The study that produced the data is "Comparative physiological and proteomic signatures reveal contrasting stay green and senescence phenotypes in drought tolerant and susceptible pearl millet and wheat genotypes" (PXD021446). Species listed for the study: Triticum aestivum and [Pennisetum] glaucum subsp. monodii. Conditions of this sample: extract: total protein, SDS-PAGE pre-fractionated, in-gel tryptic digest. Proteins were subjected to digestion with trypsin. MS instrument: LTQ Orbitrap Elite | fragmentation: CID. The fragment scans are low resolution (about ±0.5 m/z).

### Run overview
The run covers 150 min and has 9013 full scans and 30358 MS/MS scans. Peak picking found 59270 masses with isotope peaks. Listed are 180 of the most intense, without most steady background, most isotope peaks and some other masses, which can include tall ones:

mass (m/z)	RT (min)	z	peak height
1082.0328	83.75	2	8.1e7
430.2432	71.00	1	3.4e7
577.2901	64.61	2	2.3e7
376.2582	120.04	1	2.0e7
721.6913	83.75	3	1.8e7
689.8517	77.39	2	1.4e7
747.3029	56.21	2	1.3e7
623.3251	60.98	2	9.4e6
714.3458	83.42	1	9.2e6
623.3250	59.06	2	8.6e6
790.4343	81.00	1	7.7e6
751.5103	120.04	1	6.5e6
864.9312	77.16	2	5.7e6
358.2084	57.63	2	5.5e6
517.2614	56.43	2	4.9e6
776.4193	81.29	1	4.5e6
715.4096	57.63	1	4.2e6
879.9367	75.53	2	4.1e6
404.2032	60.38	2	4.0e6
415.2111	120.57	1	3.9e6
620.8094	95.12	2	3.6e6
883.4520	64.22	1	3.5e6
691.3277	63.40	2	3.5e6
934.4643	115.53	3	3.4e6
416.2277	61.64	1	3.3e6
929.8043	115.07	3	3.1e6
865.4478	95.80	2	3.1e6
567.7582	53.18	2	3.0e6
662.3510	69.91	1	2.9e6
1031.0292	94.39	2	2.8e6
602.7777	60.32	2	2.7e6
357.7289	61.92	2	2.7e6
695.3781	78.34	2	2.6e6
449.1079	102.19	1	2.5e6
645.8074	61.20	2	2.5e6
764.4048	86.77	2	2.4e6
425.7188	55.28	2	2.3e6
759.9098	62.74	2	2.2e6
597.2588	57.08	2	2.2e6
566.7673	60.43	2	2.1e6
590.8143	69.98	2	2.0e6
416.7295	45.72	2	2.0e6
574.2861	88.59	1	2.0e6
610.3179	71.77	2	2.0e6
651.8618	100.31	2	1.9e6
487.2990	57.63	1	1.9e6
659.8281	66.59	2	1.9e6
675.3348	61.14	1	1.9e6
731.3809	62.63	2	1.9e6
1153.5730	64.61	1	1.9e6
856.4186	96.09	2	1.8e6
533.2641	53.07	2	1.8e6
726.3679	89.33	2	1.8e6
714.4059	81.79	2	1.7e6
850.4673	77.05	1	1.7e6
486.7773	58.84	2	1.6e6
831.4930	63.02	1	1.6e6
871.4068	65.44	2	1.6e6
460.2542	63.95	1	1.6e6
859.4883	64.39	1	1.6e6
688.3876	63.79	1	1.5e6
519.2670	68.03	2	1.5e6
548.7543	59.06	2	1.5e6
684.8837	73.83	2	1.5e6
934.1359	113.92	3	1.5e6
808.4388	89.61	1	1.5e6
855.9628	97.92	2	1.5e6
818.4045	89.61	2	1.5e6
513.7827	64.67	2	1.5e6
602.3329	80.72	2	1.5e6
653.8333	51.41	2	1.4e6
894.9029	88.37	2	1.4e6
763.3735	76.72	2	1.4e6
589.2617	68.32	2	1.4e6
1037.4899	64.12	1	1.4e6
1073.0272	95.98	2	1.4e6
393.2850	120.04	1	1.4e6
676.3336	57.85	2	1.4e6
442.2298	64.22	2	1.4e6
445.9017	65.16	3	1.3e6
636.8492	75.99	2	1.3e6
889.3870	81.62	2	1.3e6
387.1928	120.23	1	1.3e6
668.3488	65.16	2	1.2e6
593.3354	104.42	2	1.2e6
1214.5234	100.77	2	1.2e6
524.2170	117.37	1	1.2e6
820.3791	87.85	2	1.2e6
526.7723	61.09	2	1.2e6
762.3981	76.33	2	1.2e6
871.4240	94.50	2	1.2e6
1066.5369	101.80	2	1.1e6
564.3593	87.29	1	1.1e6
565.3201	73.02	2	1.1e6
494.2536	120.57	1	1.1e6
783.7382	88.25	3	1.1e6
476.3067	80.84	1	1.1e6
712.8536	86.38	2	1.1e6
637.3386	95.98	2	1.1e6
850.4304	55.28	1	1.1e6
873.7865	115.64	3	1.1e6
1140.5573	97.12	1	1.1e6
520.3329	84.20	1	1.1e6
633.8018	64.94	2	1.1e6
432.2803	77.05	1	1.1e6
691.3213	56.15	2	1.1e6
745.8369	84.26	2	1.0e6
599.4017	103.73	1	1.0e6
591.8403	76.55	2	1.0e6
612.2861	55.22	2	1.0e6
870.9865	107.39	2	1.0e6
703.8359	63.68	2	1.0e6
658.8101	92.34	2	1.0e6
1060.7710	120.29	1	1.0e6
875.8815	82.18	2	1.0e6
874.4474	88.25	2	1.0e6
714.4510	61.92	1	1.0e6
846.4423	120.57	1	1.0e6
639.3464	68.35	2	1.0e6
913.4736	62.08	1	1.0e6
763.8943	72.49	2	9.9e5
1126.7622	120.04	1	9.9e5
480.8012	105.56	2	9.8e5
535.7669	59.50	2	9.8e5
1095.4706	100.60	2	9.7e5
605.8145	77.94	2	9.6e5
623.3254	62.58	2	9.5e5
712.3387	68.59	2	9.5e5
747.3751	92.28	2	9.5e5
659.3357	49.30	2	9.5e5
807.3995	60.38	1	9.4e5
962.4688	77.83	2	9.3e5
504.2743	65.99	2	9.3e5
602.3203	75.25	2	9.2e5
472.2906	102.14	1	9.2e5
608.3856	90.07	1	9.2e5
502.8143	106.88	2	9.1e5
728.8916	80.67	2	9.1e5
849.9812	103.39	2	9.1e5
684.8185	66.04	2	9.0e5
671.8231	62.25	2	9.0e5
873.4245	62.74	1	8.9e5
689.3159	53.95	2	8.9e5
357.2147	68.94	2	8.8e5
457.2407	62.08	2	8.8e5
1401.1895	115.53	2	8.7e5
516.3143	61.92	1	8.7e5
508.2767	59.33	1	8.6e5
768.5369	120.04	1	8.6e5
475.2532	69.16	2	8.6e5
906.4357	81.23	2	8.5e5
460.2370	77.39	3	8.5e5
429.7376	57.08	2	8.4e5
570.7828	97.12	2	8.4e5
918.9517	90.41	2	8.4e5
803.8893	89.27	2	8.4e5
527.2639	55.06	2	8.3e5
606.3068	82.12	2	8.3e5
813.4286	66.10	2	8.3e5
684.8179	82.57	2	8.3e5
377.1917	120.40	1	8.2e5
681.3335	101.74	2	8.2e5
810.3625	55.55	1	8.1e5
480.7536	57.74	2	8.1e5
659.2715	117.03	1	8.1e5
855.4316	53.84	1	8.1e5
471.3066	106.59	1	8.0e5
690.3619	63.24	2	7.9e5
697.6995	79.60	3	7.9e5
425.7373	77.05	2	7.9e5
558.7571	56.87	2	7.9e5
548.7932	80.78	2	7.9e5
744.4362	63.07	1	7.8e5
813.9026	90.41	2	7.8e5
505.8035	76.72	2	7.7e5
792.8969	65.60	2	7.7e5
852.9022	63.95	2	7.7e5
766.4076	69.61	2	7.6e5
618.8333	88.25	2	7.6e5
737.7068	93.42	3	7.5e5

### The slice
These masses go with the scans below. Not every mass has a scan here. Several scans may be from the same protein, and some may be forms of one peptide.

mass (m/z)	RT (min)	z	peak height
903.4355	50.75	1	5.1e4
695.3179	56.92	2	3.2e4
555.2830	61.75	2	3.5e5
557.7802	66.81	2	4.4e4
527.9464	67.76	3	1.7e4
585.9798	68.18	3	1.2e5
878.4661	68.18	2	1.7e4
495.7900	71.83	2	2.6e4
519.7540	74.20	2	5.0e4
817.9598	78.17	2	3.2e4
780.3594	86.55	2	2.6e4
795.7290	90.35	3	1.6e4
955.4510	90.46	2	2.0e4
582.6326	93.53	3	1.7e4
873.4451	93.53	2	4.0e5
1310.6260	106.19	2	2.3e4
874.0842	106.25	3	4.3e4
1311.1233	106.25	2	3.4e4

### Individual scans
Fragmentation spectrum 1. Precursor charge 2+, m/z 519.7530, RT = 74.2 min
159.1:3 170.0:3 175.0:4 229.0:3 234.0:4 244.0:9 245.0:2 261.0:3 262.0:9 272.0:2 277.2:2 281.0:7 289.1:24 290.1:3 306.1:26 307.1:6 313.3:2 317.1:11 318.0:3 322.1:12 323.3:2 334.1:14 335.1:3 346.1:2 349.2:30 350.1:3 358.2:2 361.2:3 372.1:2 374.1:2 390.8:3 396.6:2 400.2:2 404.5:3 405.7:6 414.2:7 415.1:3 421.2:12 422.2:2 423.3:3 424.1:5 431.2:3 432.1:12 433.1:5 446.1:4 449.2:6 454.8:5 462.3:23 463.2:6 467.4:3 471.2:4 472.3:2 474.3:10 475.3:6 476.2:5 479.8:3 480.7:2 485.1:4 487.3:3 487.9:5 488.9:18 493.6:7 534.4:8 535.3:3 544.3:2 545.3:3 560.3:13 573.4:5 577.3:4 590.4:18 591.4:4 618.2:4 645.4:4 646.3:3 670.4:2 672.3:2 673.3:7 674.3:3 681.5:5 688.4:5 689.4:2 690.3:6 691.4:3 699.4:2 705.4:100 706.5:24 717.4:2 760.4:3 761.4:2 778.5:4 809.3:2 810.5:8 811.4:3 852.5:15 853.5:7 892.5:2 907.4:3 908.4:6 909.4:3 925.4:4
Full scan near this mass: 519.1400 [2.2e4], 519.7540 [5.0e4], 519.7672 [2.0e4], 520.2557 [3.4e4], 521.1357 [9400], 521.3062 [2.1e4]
Assignments: [(262.0, "y2 +SR"), (349.2, "y3 +S"), (462.3, "y4 +I"), (590.4, "y5 +Q"), (705.4, "y6 +D"), (852.5, "y7 +F"), (334.1, "b2 +WF"), (449.2, "b3 +D"), (577.3, "b4 +Q"), (690.3, "b5 +I"), (431.2, "b3-18"), (560.3, "b4-17"), (672.3, "b5-18"), (673.3, "b5-17"), (760.4, "b6-17"), (306.1, "a2"), (421.2, "a3"), (350.1, "y3+i"), (463.2, "y4+i"), (591.4, "y5+i"), (674.3, "b5-17+i"), (691.4, "b5+i"), (706.5, "y6+i"), (761.4, "b6-17+i"), (853.5, "y7+i")]
Shortlist:
#1 WFDQISSR [99%]
Protein: glutathione transferase (CFC21_063302, A0A9R1KIZ9, Triticum aestivum)

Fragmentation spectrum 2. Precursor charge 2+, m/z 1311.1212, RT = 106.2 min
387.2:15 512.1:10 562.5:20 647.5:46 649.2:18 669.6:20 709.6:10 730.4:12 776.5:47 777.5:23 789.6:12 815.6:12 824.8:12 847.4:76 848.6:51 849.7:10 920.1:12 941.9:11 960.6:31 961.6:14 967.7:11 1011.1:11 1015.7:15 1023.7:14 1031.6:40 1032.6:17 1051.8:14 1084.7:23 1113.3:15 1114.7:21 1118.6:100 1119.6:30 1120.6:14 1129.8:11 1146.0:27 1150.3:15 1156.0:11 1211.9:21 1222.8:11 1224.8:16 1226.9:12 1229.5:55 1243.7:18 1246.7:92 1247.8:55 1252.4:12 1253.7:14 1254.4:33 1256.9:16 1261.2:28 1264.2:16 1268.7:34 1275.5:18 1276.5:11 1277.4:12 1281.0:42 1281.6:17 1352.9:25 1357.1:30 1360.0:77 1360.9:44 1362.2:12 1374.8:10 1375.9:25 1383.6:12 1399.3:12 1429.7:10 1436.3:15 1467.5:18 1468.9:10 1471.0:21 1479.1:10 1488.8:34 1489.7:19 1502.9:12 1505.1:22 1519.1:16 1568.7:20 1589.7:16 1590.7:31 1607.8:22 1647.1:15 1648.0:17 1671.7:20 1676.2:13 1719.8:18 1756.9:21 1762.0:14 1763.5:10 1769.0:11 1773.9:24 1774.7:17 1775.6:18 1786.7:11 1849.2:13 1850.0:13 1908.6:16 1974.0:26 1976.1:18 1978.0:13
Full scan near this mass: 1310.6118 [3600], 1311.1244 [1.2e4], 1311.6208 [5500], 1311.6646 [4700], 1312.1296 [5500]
Assignments: [(647.5, "y5"), (776.5, "y6 +E"), (847.4, "y7 +A"), (960.6, "y8 +L"), (1031.6, "y9 +A"), (1118.6, "y10 +S"), (1246.7, "y11 +Q"), (1360.0, "y12 +I"), (1488.8, "y13 +E"), (1762.0, "y16 +DGT"), (1978.0, "y18 +ES"), (1374.8, "b13"), (1502.9, "b14 +Q"), (1773.9, "b17 +SAL"), (1974.0, "b19 +AE"), (1114.7, "b11-18"), (1243.7, "b12-18"), (1756.9, "b17-17"), (1589.7, "b15 or y14"), (777.5, "y6+i"), (961.6, "y8+i"), (1032.6, "y9+i"), (1119.6, "y10+i"), (1247.8, "y11+i"), (1360.9, "y12+i"), (1489.7, "y13+i")]
Shortlist:
#1 AIELDTESDGTEIQSALAEWTGQR selected as M+1 [99%]
Protein: Glutaredoxin domain-containing protein (LOC123045995, A0A3B6C9E7, Triticum aestivum)

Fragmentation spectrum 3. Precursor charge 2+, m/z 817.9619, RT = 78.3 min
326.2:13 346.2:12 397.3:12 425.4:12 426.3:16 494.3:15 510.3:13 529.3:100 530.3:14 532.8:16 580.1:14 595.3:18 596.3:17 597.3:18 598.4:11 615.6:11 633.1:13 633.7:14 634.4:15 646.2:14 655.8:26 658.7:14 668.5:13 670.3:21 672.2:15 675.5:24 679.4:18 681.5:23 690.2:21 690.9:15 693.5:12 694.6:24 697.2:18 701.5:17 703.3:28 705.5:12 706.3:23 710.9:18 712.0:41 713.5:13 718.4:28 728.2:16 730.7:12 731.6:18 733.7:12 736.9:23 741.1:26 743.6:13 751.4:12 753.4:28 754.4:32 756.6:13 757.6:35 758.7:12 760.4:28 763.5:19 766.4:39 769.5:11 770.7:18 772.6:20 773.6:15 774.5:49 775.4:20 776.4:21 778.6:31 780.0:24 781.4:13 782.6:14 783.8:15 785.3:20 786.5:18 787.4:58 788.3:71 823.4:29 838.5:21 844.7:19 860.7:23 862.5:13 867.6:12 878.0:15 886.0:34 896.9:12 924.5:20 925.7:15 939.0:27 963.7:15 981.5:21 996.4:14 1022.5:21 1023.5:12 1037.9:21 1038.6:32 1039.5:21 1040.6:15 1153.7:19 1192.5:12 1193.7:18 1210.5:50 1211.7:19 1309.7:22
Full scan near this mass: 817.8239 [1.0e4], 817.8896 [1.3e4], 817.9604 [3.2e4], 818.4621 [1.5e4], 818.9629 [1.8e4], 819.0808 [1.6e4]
Assignments: [(494.3, "y4"), (595.3, "y5 +T"), (766.4, "y6 +K[Carbamyl]"), (823.4, "y7 +G"), (924.5, "y8 +T"), (981.5, "y9 +G"), (1038.6, "y10 +G"), (1153.7, "y11 +D"), (1210.5, "y12 +G"), (1309.7, "y13 +V"), (712.0, "y14^2 +L"), (326.2, "b3 +LVL"), (425.4, "b4 +V"), (597.3, "b6 +GD"), (1022.5, "b11-18"), (397.3, "a4"), (1039.5, "y10+i"), (1211.7, "y12+i")]
Shortlist:
#1 LVLVGDGGTGK[Carbamyl]TTFVK [45%]
#2 LVIVGDGGTGK[Carbamyl]TTFVK [45%]
These differ only by I and L, which have the same mass.
Protein: GTP-binding nuclear protein (LOC123183217, Q944C6, Triticum aestivum)

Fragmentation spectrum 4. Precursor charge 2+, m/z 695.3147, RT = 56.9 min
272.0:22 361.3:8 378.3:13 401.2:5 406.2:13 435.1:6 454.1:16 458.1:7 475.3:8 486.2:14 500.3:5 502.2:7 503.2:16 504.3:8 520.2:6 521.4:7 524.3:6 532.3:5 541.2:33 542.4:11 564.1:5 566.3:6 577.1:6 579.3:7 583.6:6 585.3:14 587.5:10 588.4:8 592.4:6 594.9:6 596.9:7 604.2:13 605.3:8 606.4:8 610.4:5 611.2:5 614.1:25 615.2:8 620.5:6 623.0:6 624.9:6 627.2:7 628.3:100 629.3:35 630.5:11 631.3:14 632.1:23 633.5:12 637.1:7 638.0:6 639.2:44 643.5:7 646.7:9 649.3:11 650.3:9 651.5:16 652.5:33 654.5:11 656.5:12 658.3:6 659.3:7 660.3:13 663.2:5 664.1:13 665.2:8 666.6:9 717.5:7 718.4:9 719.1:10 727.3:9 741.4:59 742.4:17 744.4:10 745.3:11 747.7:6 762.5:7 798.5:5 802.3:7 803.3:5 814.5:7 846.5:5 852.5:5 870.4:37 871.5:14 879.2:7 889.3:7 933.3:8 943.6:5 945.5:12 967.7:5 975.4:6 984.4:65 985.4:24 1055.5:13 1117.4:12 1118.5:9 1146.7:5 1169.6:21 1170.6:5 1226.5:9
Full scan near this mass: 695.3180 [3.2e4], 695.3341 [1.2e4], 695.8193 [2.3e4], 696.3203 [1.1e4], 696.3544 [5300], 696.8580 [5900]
Assignments: [(454.1, "y4"), (541.2, "y5 +S"), (628.3, "y6 +S"), (741.4, "y7 +L"), (870.4, "y8 +E"), (984.4, "y9 +N"), (1055.5, "y10 +A"), (1169.6, "y12 +GG"), (585.3, "y12^2"), (1226.5, "y13 +G"), (406.2, "b5"), (520.2, "b6 +N"), (649.3, "b7 +E"), (524.3, "y5-17"), (502.2, "b6-18"), (503.2, "b6-17"), (631.3, "b7-18"), (632.1, "b7-17"), (744.4, "b8-18"), (745.3, "b8-17"), (975.4, "b11-18"), (378.3, "a5"), (542.4, "y5+i"), (629.3, "y6+i"), (742.4, "y7+i"), (871.5, "y8+i"), (985.4, "y9+i"), (1170.6, "y12+i")]
Shortlist:
#1 YGGGANELSSGYSK [99%]
Protein: a variant or close relative of Aquaporin 3 (Gill blood group) (AQP3, A0A9R1EVY1, Triticum aestivum)

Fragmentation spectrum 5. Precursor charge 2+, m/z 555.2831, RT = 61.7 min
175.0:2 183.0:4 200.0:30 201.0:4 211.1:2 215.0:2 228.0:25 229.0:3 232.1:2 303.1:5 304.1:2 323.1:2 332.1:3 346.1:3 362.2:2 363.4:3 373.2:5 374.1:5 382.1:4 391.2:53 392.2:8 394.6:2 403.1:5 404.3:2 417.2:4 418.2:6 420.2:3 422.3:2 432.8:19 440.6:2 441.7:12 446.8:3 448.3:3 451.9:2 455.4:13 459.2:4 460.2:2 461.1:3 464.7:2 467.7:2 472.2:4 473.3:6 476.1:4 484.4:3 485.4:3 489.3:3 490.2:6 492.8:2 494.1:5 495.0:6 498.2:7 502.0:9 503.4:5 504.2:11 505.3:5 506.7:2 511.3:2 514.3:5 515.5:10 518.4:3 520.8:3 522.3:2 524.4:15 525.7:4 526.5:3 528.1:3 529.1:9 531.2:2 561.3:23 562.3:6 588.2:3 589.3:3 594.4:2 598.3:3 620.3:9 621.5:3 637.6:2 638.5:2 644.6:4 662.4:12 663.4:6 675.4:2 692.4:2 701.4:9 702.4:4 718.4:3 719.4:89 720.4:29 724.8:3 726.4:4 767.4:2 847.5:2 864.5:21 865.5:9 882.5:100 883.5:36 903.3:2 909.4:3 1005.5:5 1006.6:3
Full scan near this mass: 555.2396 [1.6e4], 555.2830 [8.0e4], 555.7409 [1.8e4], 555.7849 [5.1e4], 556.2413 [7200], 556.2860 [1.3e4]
Assignments: [(417.2, "y3 +LER"), (504.2, "y4 +S"), (561.3, "y5 +G"), (662.4, "y6 +T"), (719.4, "y7 +G"), (882.5, "y8 +Y"), (441.7, "y8^2"), (228.0, "b2 +NL"), (391.2, "b3 +Y"), (448.3, "b4 +G"), (701.4, "y7-18"), (864.5, "y8-18"), (432.8, "y8-18^2"), (211.1, "b2-17"), (373.2, "b3-18"), (675.4, "b7-18"), (200.0, "a2"), (392.2, "b3+i"), (505.3, "y4+i"), (562.3, "y5+i"), (663.4, "y6+i"), (720.4, "y7+i"), (865.5, "y8-18+i"), (883.5, "y8+i")]
Shortlist:
#1 NLYGTGSLER [99%]
Protein: glutathione transferase (CFC21_063302, A0A9R1KIZ9, Triticum aestivum)

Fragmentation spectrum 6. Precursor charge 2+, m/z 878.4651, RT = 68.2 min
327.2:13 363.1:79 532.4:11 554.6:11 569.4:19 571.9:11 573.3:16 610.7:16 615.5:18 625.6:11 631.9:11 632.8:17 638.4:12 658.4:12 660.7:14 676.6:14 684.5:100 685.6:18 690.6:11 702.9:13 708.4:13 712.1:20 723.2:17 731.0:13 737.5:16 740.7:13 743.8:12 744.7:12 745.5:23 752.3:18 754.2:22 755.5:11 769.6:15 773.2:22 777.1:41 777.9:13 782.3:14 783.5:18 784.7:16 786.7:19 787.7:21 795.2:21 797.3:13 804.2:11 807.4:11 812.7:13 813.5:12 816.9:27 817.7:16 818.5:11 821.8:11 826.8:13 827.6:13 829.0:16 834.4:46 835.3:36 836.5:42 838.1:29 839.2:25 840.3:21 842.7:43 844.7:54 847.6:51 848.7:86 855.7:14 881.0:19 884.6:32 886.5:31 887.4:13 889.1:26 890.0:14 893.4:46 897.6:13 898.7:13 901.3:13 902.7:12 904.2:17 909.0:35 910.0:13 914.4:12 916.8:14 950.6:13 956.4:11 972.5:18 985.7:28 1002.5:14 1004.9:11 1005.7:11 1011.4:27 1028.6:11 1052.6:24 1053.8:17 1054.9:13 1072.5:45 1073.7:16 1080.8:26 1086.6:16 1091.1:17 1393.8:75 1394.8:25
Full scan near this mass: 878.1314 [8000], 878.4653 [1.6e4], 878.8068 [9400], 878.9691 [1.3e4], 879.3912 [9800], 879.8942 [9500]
Assignments: [(363.1, "y3 +STR"), (676.6, "y6 +PTD"), (1072.5, "y10"), (327.2, "b3 +IGR"), (569.4, "b5 +IE"), (684.5, "b6 +D"), (783.5, "b7 +V"), (884.6, "b8 +T"), (1080.8, "b10 +PV"), (1393.8, "b13 +PTD"), (755.5, "a7"), (685.6, "b6+i"), (1073.7, "y10+i"), (1394.8, "b13+i")]
Shortlist:
#1 IGRIEDVTPVPTDSTR [99%]
Protein: 30S ribosomal protein S11, chloroplastic (CAMPLR22A2D_LOCUS2947, A0A9R1JGQ3, Triticum aestivum)

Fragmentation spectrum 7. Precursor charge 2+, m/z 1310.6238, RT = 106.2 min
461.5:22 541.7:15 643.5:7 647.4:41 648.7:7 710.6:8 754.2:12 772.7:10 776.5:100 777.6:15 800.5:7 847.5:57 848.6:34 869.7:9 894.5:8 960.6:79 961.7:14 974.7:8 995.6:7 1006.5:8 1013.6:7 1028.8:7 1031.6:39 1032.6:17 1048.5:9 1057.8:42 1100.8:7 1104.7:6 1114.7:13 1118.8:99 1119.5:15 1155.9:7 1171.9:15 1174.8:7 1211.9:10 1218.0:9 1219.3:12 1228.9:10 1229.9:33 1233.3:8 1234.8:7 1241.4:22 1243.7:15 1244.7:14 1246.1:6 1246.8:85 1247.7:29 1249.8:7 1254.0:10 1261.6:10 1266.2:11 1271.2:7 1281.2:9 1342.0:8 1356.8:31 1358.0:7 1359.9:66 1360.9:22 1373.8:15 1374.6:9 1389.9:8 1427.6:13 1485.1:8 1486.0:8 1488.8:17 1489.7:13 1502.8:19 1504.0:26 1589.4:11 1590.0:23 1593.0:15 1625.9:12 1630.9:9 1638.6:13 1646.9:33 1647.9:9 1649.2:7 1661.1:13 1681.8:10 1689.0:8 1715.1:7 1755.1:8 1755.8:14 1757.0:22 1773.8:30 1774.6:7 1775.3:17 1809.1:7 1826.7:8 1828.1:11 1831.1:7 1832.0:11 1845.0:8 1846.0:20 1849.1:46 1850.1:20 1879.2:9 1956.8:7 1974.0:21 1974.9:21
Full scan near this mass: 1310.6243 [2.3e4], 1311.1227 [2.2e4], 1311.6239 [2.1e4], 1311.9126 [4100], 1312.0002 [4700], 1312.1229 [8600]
Assignments: [(461.5, "y4"), (647.4, "y5 +W"), (776.5, "y6 +E"), (847.5, "y7 +A"), (960.6, "y8 +L"), (1118.8, "y10 +SA"), (1246.8, "y11 +Q"), (1359.9, "y12 +I"), (1488.8, "y13 +E"), (1590.0, "y14 +T"), (1646.9, "y15 +G"), (1849.1, "y17 +SD"), (643.5, "b6"), (772.7, "b7 +E"), (974.7, "b9 +SD"), (1261.6, "b12 +GTE"), (1502.8, "b14 +IQ"), (1773.8, "b17 +SAL"), (1845.0, "b18 +A"), (1974.0, "b19 +E"), (1100.8, "y10-18"), (1831.1, "y17-18"), (1832.0, "y17-17"), (1114.7, "b11-18"), (1243.7, "b12-18"), (1356.8, "b13-18"), (1757.0, "b17-17"), (1104.7, "a11"), (1031.6, "b10 or y9"), (777.6, "y6+i"), (848.6, "y7+i"), (961.7, "y8+i"), (1244.7, "b12-18+i"), (1247.7, "y11+i"), (1358.0, "b13-18+i"), (1360.9, "y12+i"), (1489.7, "y13+i"), (1647.9, "y15+i"), (1850.1, "y17+i"), (1974.9, "b19+i")]
Shortlist:
#1 AIELDTESDGTEIQSALAEWTGQR [99%]
Protein: Glutaredoxin domain-containing protein (LOC123045995, A0A3B6C9E7, Triticum aestivum)

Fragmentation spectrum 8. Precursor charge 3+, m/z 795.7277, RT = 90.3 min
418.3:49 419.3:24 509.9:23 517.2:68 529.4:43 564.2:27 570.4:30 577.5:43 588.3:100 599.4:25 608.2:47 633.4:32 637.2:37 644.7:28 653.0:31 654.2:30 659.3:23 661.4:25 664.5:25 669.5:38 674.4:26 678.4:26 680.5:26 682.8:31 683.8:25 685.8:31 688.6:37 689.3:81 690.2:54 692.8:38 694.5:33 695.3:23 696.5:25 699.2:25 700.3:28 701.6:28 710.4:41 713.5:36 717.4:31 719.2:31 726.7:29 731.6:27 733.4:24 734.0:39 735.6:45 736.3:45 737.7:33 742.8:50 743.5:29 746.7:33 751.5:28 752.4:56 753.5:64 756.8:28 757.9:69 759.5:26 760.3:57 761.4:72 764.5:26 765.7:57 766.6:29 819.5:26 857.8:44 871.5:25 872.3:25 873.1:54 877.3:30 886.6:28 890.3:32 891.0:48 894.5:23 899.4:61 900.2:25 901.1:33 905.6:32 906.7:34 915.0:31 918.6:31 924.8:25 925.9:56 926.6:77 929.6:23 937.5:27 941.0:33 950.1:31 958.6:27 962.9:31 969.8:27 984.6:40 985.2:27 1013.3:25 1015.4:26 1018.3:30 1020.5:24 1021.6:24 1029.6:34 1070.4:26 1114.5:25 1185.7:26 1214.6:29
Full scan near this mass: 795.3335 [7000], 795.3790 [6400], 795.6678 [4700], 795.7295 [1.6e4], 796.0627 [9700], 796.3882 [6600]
Assignments: [(418.3, "y4"), (517.2, "y5 +V"), (689.3, "y7 +TA"), (509.9, "y10^2 +TDL"), (1214.6, "y12 +PV"), (608.2, "y12^2"), (757.9, "y15^2 +AQT"), (950.1, "y18^2 +TPW"), (871.5, "b9"), (1070.4, "b11 +AQ"), (984.6, "b20^2"), (1013.3, "b21^2 +G"), (588.3, "y6 or b7"), (899.4, "y17^2 or b18^2")]
Shortlist:
#1 AAGGTETPWAQTPVTDLTAVGEGR [90%]
Protein: Uncharacterized protein (A0A3B5XYL5, Triticum aestivum)

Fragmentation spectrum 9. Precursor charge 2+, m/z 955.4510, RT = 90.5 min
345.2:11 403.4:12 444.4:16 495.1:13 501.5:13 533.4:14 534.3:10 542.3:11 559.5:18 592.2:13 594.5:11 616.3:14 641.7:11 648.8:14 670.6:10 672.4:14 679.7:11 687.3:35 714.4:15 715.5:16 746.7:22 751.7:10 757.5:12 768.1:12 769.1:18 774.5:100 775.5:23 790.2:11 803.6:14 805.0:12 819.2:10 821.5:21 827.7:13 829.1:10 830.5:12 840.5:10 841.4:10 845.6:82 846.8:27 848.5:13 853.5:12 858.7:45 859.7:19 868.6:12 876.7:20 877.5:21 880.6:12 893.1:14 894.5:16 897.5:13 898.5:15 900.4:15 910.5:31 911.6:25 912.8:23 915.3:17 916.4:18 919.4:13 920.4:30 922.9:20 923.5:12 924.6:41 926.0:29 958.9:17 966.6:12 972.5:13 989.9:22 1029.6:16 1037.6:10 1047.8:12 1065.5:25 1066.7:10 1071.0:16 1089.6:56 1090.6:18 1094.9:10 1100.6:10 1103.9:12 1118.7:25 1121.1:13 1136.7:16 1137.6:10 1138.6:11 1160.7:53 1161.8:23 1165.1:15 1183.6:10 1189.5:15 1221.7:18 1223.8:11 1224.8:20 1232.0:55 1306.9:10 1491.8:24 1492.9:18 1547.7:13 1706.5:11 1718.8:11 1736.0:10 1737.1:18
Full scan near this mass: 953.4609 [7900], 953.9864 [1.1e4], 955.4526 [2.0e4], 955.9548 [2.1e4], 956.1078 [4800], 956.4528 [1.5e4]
Assignments: [(345.2, "y3 +AVR"), (444.4, "y4 +V"), (559.5, "y5 +D"), (687.3, "y6 +Q"), (774.5, "y7 +S"), (845.6, "y8 +A"), (1089.6, "y10 +ML"), (1160.7, "y11 +A"), (1232.0, "y12 +A"), (1491.8, "y14 +PY"), (790.2, "y15^2 +S"), (821.5, "b8"), (1065.5, "b10 +ML"), (1136.7, "b11 +A"), (1736.0, "b17"), (542.3, "y5-17"), (757.5, "y7-17"), (1547.7, "b15-18"), (1718.8, "b17-17"), (775.5, "y7+i"), (1066.7, "b10+i"), (1090.6, "y10+i"), (1137.6, "b11+i"), (1161.8, "y11+i"), (1492.9, "y14+i")]
Shortlist:
#1 DESSPYAAMLASQDVAVR [99%]
Protein: 30S ribosomal protein S11, chloroplastic (CAMPLR22A2D_LOCUS2947, A0A9R1JGQ3, Triticum aestivum)

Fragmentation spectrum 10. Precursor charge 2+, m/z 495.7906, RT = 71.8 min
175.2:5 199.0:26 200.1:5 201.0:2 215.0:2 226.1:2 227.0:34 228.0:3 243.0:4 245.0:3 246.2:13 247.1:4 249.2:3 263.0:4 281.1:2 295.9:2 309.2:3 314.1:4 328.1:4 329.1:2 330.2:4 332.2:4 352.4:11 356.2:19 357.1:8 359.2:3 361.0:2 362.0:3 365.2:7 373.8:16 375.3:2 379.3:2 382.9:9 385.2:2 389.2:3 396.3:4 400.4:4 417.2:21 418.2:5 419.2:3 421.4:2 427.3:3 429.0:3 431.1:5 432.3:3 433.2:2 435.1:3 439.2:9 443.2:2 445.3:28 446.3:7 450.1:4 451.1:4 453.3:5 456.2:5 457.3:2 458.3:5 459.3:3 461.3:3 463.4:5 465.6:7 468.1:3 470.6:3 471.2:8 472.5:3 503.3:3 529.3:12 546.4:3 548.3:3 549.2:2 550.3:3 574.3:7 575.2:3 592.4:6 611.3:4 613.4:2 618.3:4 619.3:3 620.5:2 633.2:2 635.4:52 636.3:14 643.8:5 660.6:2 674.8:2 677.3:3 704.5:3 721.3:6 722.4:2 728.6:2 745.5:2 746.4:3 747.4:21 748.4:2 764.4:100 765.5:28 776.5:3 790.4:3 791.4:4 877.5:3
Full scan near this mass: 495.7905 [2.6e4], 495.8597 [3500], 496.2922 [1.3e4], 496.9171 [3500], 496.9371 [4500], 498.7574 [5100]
Assignments: [(175.2, "y1 +R"), (246.2, "y2 +A"), (417.2, "y3 +K[Carbamyl]"), (635.4, "y5 +FA"), (764.4, "y6 +E"), (382.9, "y6^2"), (877.5, "y7 +L"), (439.2, "y7^2"), (227.0, "b2 +LL"), (356.2, "b3 +E"), (503.3, "b4 +F"), (574.3, "b5 +A"), (471.2, "y4-17"), (618.3, "y5-17"), (746.4, "y6-18"), (747.4, "y6-17"), (199.0, "a2"), (418.2, "y3+i"), (575.2, "b5+i"), (636.3, "y5+i"), (748.4, "y6-17+i"), (765.5, "y6+i")]
Shortlist:
#1 LLEFAK[Carbamyl]AR [85%]
#2 none of these [15%]
Protein: glutathione transferase (A0A3B6PJ87, Triticum aestivum)

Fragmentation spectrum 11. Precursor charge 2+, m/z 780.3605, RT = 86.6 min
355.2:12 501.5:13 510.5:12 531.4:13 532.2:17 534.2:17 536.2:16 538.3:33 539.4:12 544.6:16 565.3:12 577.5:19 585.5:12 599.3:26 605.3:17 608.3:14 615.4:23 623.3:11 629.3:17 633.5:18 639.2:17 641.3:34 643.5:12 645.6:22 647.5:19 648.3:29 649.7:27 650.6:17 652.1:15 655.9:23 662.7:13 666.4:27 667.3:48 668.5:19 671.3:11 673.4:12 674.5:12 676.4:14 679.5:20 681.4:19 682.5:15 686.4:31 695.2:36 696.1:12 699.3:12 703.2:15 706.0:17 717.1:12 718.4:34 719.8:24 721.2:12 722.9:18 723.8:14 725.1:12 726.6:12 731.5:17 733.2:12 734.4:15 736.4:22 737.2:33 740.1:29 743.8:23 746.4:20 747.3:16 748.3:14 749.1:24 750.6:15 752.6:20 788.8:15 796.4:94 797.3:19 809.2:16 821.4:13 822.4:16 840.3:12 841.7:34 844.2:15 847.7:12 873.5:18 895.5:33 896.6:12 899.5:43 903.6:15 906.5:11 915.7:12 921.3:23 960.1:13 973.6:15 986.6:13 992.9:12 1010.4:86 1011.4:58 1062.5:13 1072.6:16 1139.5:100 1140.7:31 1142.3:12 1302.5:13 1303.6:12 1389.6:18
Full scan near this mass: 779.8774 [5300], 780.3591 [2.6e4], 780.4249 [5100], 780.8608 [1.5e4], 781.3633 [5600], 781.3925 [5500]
Assignments: [(538.3, "y4"), (667.3, "y5 +E"), (796.4, "y6 +E"), (895.5, "y7 +V"), (1010.4, "y8 +D"), (1139.5, "y9 +E"), (1302.5, "y10 +Y"), (1389.6, "y11 +S"), (695.2, "y11^2"), (532.2, "b5-18"), (539.4, "y4+i"), (797.3, "y6+i"), (896.6, "y7+i"), (1011.4, "y8+i"), (1140.7, "y9+i"), (1303.6, "y10+i")]
Shortlist:
#1 GLSYEDVEEDLYK [98%]
Protein: glutathione transferase (A0A3B6PJ87, Triticum aestivum)

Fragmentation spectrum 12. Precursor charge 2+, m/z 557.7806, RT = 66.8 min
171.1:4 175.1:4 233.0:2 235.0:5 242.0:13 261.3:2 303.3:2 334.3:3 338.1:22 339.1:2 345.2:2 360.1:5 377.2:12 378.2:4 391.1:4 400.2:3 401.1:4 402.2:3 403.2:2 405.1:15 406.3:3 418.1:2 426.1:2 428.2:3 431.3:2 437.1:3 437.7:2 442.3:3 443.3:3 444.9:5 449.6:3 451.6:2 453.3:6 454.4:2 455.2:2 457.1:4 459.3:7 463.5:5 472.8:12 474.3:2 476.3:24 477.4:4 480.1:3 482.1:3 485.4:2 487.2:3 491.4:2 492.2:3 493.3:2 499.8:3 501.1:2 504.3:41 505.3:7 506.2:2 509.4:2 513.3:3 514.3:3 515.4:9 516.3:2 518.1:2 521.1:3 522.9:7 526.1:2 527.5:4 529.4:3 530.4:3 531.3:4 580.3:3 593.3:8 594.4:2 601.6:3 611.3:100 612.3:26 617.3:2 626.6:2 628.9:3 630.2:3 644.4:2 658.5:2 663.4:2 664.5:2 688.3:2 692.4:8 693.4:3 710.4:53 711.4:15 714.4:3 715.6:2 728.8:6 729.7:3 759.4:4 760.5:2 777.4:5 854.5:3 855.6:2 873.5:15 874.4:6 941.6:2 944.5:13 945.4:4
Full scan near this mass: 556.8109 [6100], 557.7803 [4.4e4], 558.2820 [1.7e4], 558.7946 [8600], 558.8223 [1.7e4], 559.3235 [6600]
Assignments: [(175.1, "y1 +R"), (338.1, "y2 +Y"), (453.3, "y3 +D"), (611.3, "y5 +GT"), (710.4, "y6 +V"), (873.5, "y7 +Y"), (944.5, "y8 +A"), (472.8, "y8^2"), (171.1, "b2 +GL"), (242.0, "b3 +A"), (405.1, "b4 +Y"), (504.3, "b5 +V"), (777.4, "b8 +GTD"), (593.3, "y5-18"), (692.4, "y6-18"), (644.4, "b7-18"), (759.4, "b8-18"), (377.2, "a4"), (476.3, "a5"), (406.3, "b4+i"), (454.4, "y3+i"), (505.3, "b5+i"), (612.3, "y5+i"), (711.4, "y6+i"), (760.5, "b8-18+i"), (874.4, "y7+i"), (945.4, "y8+i")]
Shortlist:
#1 GLAYVGTDYR [99%]
Protein: Suppressor of forked domain-containing protein (LOC123131708, A0A3B6NHU6, Triticum aestivum)

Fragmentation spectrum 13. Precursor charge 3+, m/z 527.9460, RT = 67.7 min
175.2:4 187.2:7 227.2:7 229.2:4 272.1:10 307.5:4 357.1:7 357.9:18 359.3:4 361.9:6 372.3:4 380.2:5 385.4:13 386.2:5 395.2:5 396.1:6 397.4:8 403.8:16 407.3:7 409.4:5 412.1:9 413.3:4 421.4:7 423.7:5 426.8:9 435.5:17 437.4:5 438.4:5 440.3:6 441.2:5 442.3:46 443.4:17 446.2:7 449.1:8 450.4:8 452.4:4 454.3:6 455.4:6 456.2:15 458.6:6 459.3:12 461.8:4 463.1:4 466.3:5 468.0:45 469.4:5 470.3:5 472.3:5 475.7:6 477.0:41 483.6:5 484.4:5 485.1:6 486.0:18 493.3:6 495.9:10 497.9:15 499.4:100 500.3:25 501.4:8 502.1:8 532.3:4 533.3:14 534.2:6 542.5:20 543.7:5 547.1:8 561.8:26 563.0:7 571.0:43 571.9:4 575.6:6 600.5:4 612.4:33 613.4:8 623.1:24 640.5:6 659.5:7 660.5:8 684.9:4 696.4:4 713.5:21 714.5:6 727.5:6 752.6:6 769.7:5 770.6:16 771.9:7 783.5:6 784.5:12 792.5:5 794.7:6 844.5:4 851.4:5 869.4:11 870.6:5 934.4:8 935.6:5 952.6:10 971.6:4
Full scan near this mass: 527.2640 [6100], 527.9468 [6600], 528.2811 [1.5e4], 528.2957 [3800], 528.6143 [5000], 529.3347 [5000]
Assignments: none made
Shortlist: no confident match

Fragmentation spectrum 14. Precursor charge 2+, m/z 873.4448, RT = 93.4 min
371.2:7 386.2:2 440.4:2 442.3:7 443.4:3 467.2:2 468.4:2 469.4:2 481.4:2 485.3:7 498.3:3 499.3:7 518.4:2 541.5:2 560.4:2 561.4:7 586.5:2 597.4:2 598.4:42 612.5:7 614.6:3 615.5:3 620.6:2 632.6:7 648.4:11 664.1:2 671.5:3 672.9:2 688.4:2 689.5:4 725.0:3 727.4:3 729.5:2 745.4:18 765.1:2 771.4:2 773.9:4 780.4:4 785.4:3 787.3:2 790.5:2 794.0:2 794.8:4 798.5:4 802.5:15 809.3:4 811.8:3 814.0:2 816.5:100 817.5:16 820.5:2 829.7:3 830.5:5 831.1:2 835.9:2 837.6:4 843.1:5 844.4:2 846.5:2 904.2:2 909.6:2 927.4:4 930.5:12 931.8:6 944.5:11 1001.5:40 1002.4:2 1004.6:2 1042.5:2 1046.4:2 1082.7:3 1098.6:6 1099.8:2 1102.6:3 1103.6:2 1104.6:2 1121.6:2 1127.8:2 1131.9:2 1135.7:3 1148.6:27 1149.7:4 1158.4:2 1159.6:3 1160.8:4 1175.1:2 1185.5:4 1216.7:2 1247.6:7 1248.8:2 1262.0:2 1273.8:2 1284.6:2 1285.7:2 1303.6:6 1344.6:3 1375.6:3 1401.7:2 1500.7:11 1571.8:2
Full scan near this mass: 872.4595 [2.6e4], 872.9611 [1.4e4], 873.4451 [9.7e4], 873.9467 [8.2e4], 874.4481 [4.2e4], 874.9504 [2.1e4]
Assignments: [(561.4, "y5"), (648.4, "y6 +S"), (816.5, "y8 +PA"), (944.5, "y9 +Q"), (1001.5, "y10 +G"), (1148.6, "y11 +F"), (1247.6, "y12 +V"), (688.4, "y13^2 +Q"), (371.2, "b4"), (499.3, "b5 +Q"), (598.4, "b6 +V"), (745.4, "b7 +F"), (802.5, "b8 +G"), (930.5, "b9 +Q"), (1098.6, "b11 +PA"), (1185.5, "b12 +S"), (1401.7, "b14 +TD"), (1500.7, "b15 +V"), (1571.8, "b16 +A"), (442.3, "y4-18"), (798.5, "y8-18"), (927.4, "y9-17"), (481.4, "b5-18"), (727.4, "b7-18"), (785.4, "b8-17"), (817.5, "y8+i"), (1002.4, "y10+i"), (1099.8, "b11+i"), (1149.7, "y11+i"), (1248.8, "y12+i")]
Shortlist:
#1 [Acetyl]-ASGLQVFGQPASTDVAR [99%]
Protein: glutathione transferase (CFC21_063302, A0A9R1KIZ9, Triticum aestivum)

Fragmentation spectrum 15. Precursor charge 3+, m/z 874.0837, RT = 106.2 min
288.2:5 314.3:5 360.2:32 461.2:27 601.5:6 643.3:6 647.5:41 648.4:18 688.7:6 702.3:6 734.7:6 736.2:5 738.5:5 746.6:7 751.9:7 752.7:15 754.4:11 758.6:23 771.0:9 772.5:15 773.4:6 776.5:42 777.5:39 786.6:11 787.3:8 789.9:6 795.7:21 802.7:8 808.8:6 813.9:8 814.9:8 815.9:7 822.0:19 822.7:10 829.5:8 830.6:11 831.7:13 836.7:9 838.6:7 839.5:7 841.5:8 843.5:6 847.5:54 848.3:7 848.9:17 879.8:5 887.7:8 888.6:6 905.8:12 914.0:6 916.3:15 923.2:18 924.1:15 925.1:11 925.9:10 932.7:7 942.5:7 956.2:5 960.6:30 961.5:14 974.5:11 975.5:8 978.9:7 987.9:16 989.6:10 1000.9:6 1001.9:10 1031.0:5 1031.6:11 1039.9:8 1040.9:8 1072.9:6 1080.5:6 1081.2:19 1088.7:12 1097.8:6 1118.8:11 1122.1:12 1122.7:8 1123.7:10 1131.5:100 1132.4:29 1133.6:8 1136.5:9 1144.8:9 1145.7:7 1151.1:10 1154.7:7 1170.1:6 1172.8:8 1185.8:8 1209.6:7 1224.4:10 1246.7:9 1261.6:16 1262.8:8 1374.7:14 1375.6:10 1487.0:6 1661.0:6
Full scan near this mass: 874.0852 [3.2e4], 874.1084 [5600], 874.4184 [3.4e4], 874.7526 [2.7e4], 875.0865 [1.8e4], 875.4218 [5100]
Same neutral mass as scan 7, in a different charge state and at about the same time. The peaks in common include that scan's b9, b12, y4, y5, y6, y7, y8 and y11.
Assignments: [(360.2, "y3 +GQR"), (461.2, "y4 +T"), (647.5, "y5 +W"), (776.5, "y6 +E"), (847.5, "y7 +A"), (960.6, "y8 +L"), (1031.6, "y9 +A"), (1246.7, "y11 +QS"), (989.6, "y18^2"), (1097.8, "y20^2 +DT"), (314.3, "b3 +AIE"), (643.3, "b6 +LDT"), (772.5, "b7 +E"), (974.5, "b9 +SD"), (1261.6, "b12 +GTE"), (1374.7, "b13 +I"), (751.9, "b14^2 +Q"), (1661.0, "b16 +SA"), (887.7, "b17^2 +L"), (923.2, "b18^2 +A"), (987.9, "b19^2 +E"), (1080.5, "b20^2 +W"), (1131.5, "b21^2 +T"), (829.5, "y7-18"), (942.5, "y8-18"), (814.9, "y15-18^2"), (1031.0, "y19-18^2"), (1088.7, "y20-18^2"), (1209.6, "y22-18^2"), (754.4, "b7-18"), (841.5, "b8-18"), (822.0, "b16-18^2"), (914.0, "b18-18^2"), (1122.1, "b21-18^2"), (786.6, "b15-18^2 or y14-18^2"), (795.7, "y14^2 or b15^2"), (648.4, "y5+i"), (773.4, "b7+i"), (961.5, "y8+i"), (975.5, "b9+i"), (1375.6, "b13+i")]
Shortlist:
#1 AIELDTESDGTEIQSALAEWTGQR [99%]
Protein: Glutaredoxin domain-containing protein (LOC123045995, A0A3B6C9E7, Triticum aestivum)

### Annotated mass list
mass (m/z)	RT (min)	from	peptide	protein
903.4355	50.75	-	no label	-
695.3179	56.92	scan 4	YGGGANELSSGYSK	a variant or close relative of AQP3
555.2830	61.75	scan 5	NLYGTGSLER	glutathione transferase (A0A9R1KIZ9)
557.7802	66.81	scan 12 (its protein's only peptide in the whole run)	GLAYVGTDYR	Suppressor of forked domain-containing protein (A0A3B6NHU6) (rests on one peptide)
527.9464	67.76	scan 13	no label	-
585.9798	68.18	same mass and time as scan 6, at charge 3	IGRIEDVTPVPTDSTR	30S ribosomal protein S11, chloroplastic (A0A9R1JGQ3)
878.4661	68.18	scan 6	IGRIEDVTPVPTDSTR	30S ribosomal protein S11, chloroplastic (A0A9R1JGQ3)
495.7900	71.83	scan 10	LLEFAK[Carbamyl]AR	glutathione transferase (A0A3B6PJ87)
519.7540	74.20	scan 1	WFDQISSR	glutathione transferase (A0A9R1KIZ9)
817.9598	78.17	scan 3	LVLVGDGGTGK[Carbamyl]TTFVK (I or L uncertain)	GTP-binding nuclear protein (Q944C6)
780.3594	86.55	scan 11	GLSYEDVEEDLYK	glutathione transferase (A0A3B6PJ87)
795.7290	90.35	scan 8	AAGGTETPWAQTPVTDLTAVGEGR	Uncharacterized protein (A0A3B5XYL5)
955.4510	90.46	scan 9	DESSPYAAMLASQDVAVR	30S ribosomal protein S11, chloroplastic (A0A9R1JGQ3)
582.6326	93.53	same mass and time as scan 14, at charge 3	[Acetyl]-ASGLQVFGQPASTDVAR	glutathione transferase (A0A9R1KIZ9)
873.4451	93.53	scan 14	[Acetyl]-ASGLQVFGQPASTDVAR	glutathione transferase (A0A9R1KIZ9)
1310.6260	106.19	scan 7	AIELDTESDGTEIQSALAEWTGQR	Glutaredoxin domain-containing protein (A0A3B6C9E7)
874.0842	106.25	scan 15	AIELDTESDGTEIQSALAEWTGQR	Glutaredoxin domain-containing protein (A0A3B6C9E7)
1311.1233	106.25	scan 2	AIELDTESDGTEIQSALAEWTGQR selected as M+1	Glutaredoxin domain-containing protein (A0A3B6C9E7)

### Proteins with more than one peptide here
- Scans 1, 5 and 14: 3 peptides of glutathione transferase (CFC21_063302, A0A9R1KIZ9, Triticum aestivum). These scans cover residues 2-18, 87-96 and 198-205 of its 223 residues.
- Scans 6 and 9: 2 peptides of 30S ribosomal protein S11, chloroplastic (CAMPLR22A2D_LOCUS2947, A0A9R1JGQ3, Triticum aestivum). These scans cover residues 67-84 and 126-141 of its 151 residues.
- Scans 10 and 11: 2 peptides of glutathione transferase (A0A3B6PJ87, Triticum aestivum). These scans cover residues 29-41 and 215-222 of its 230 residues.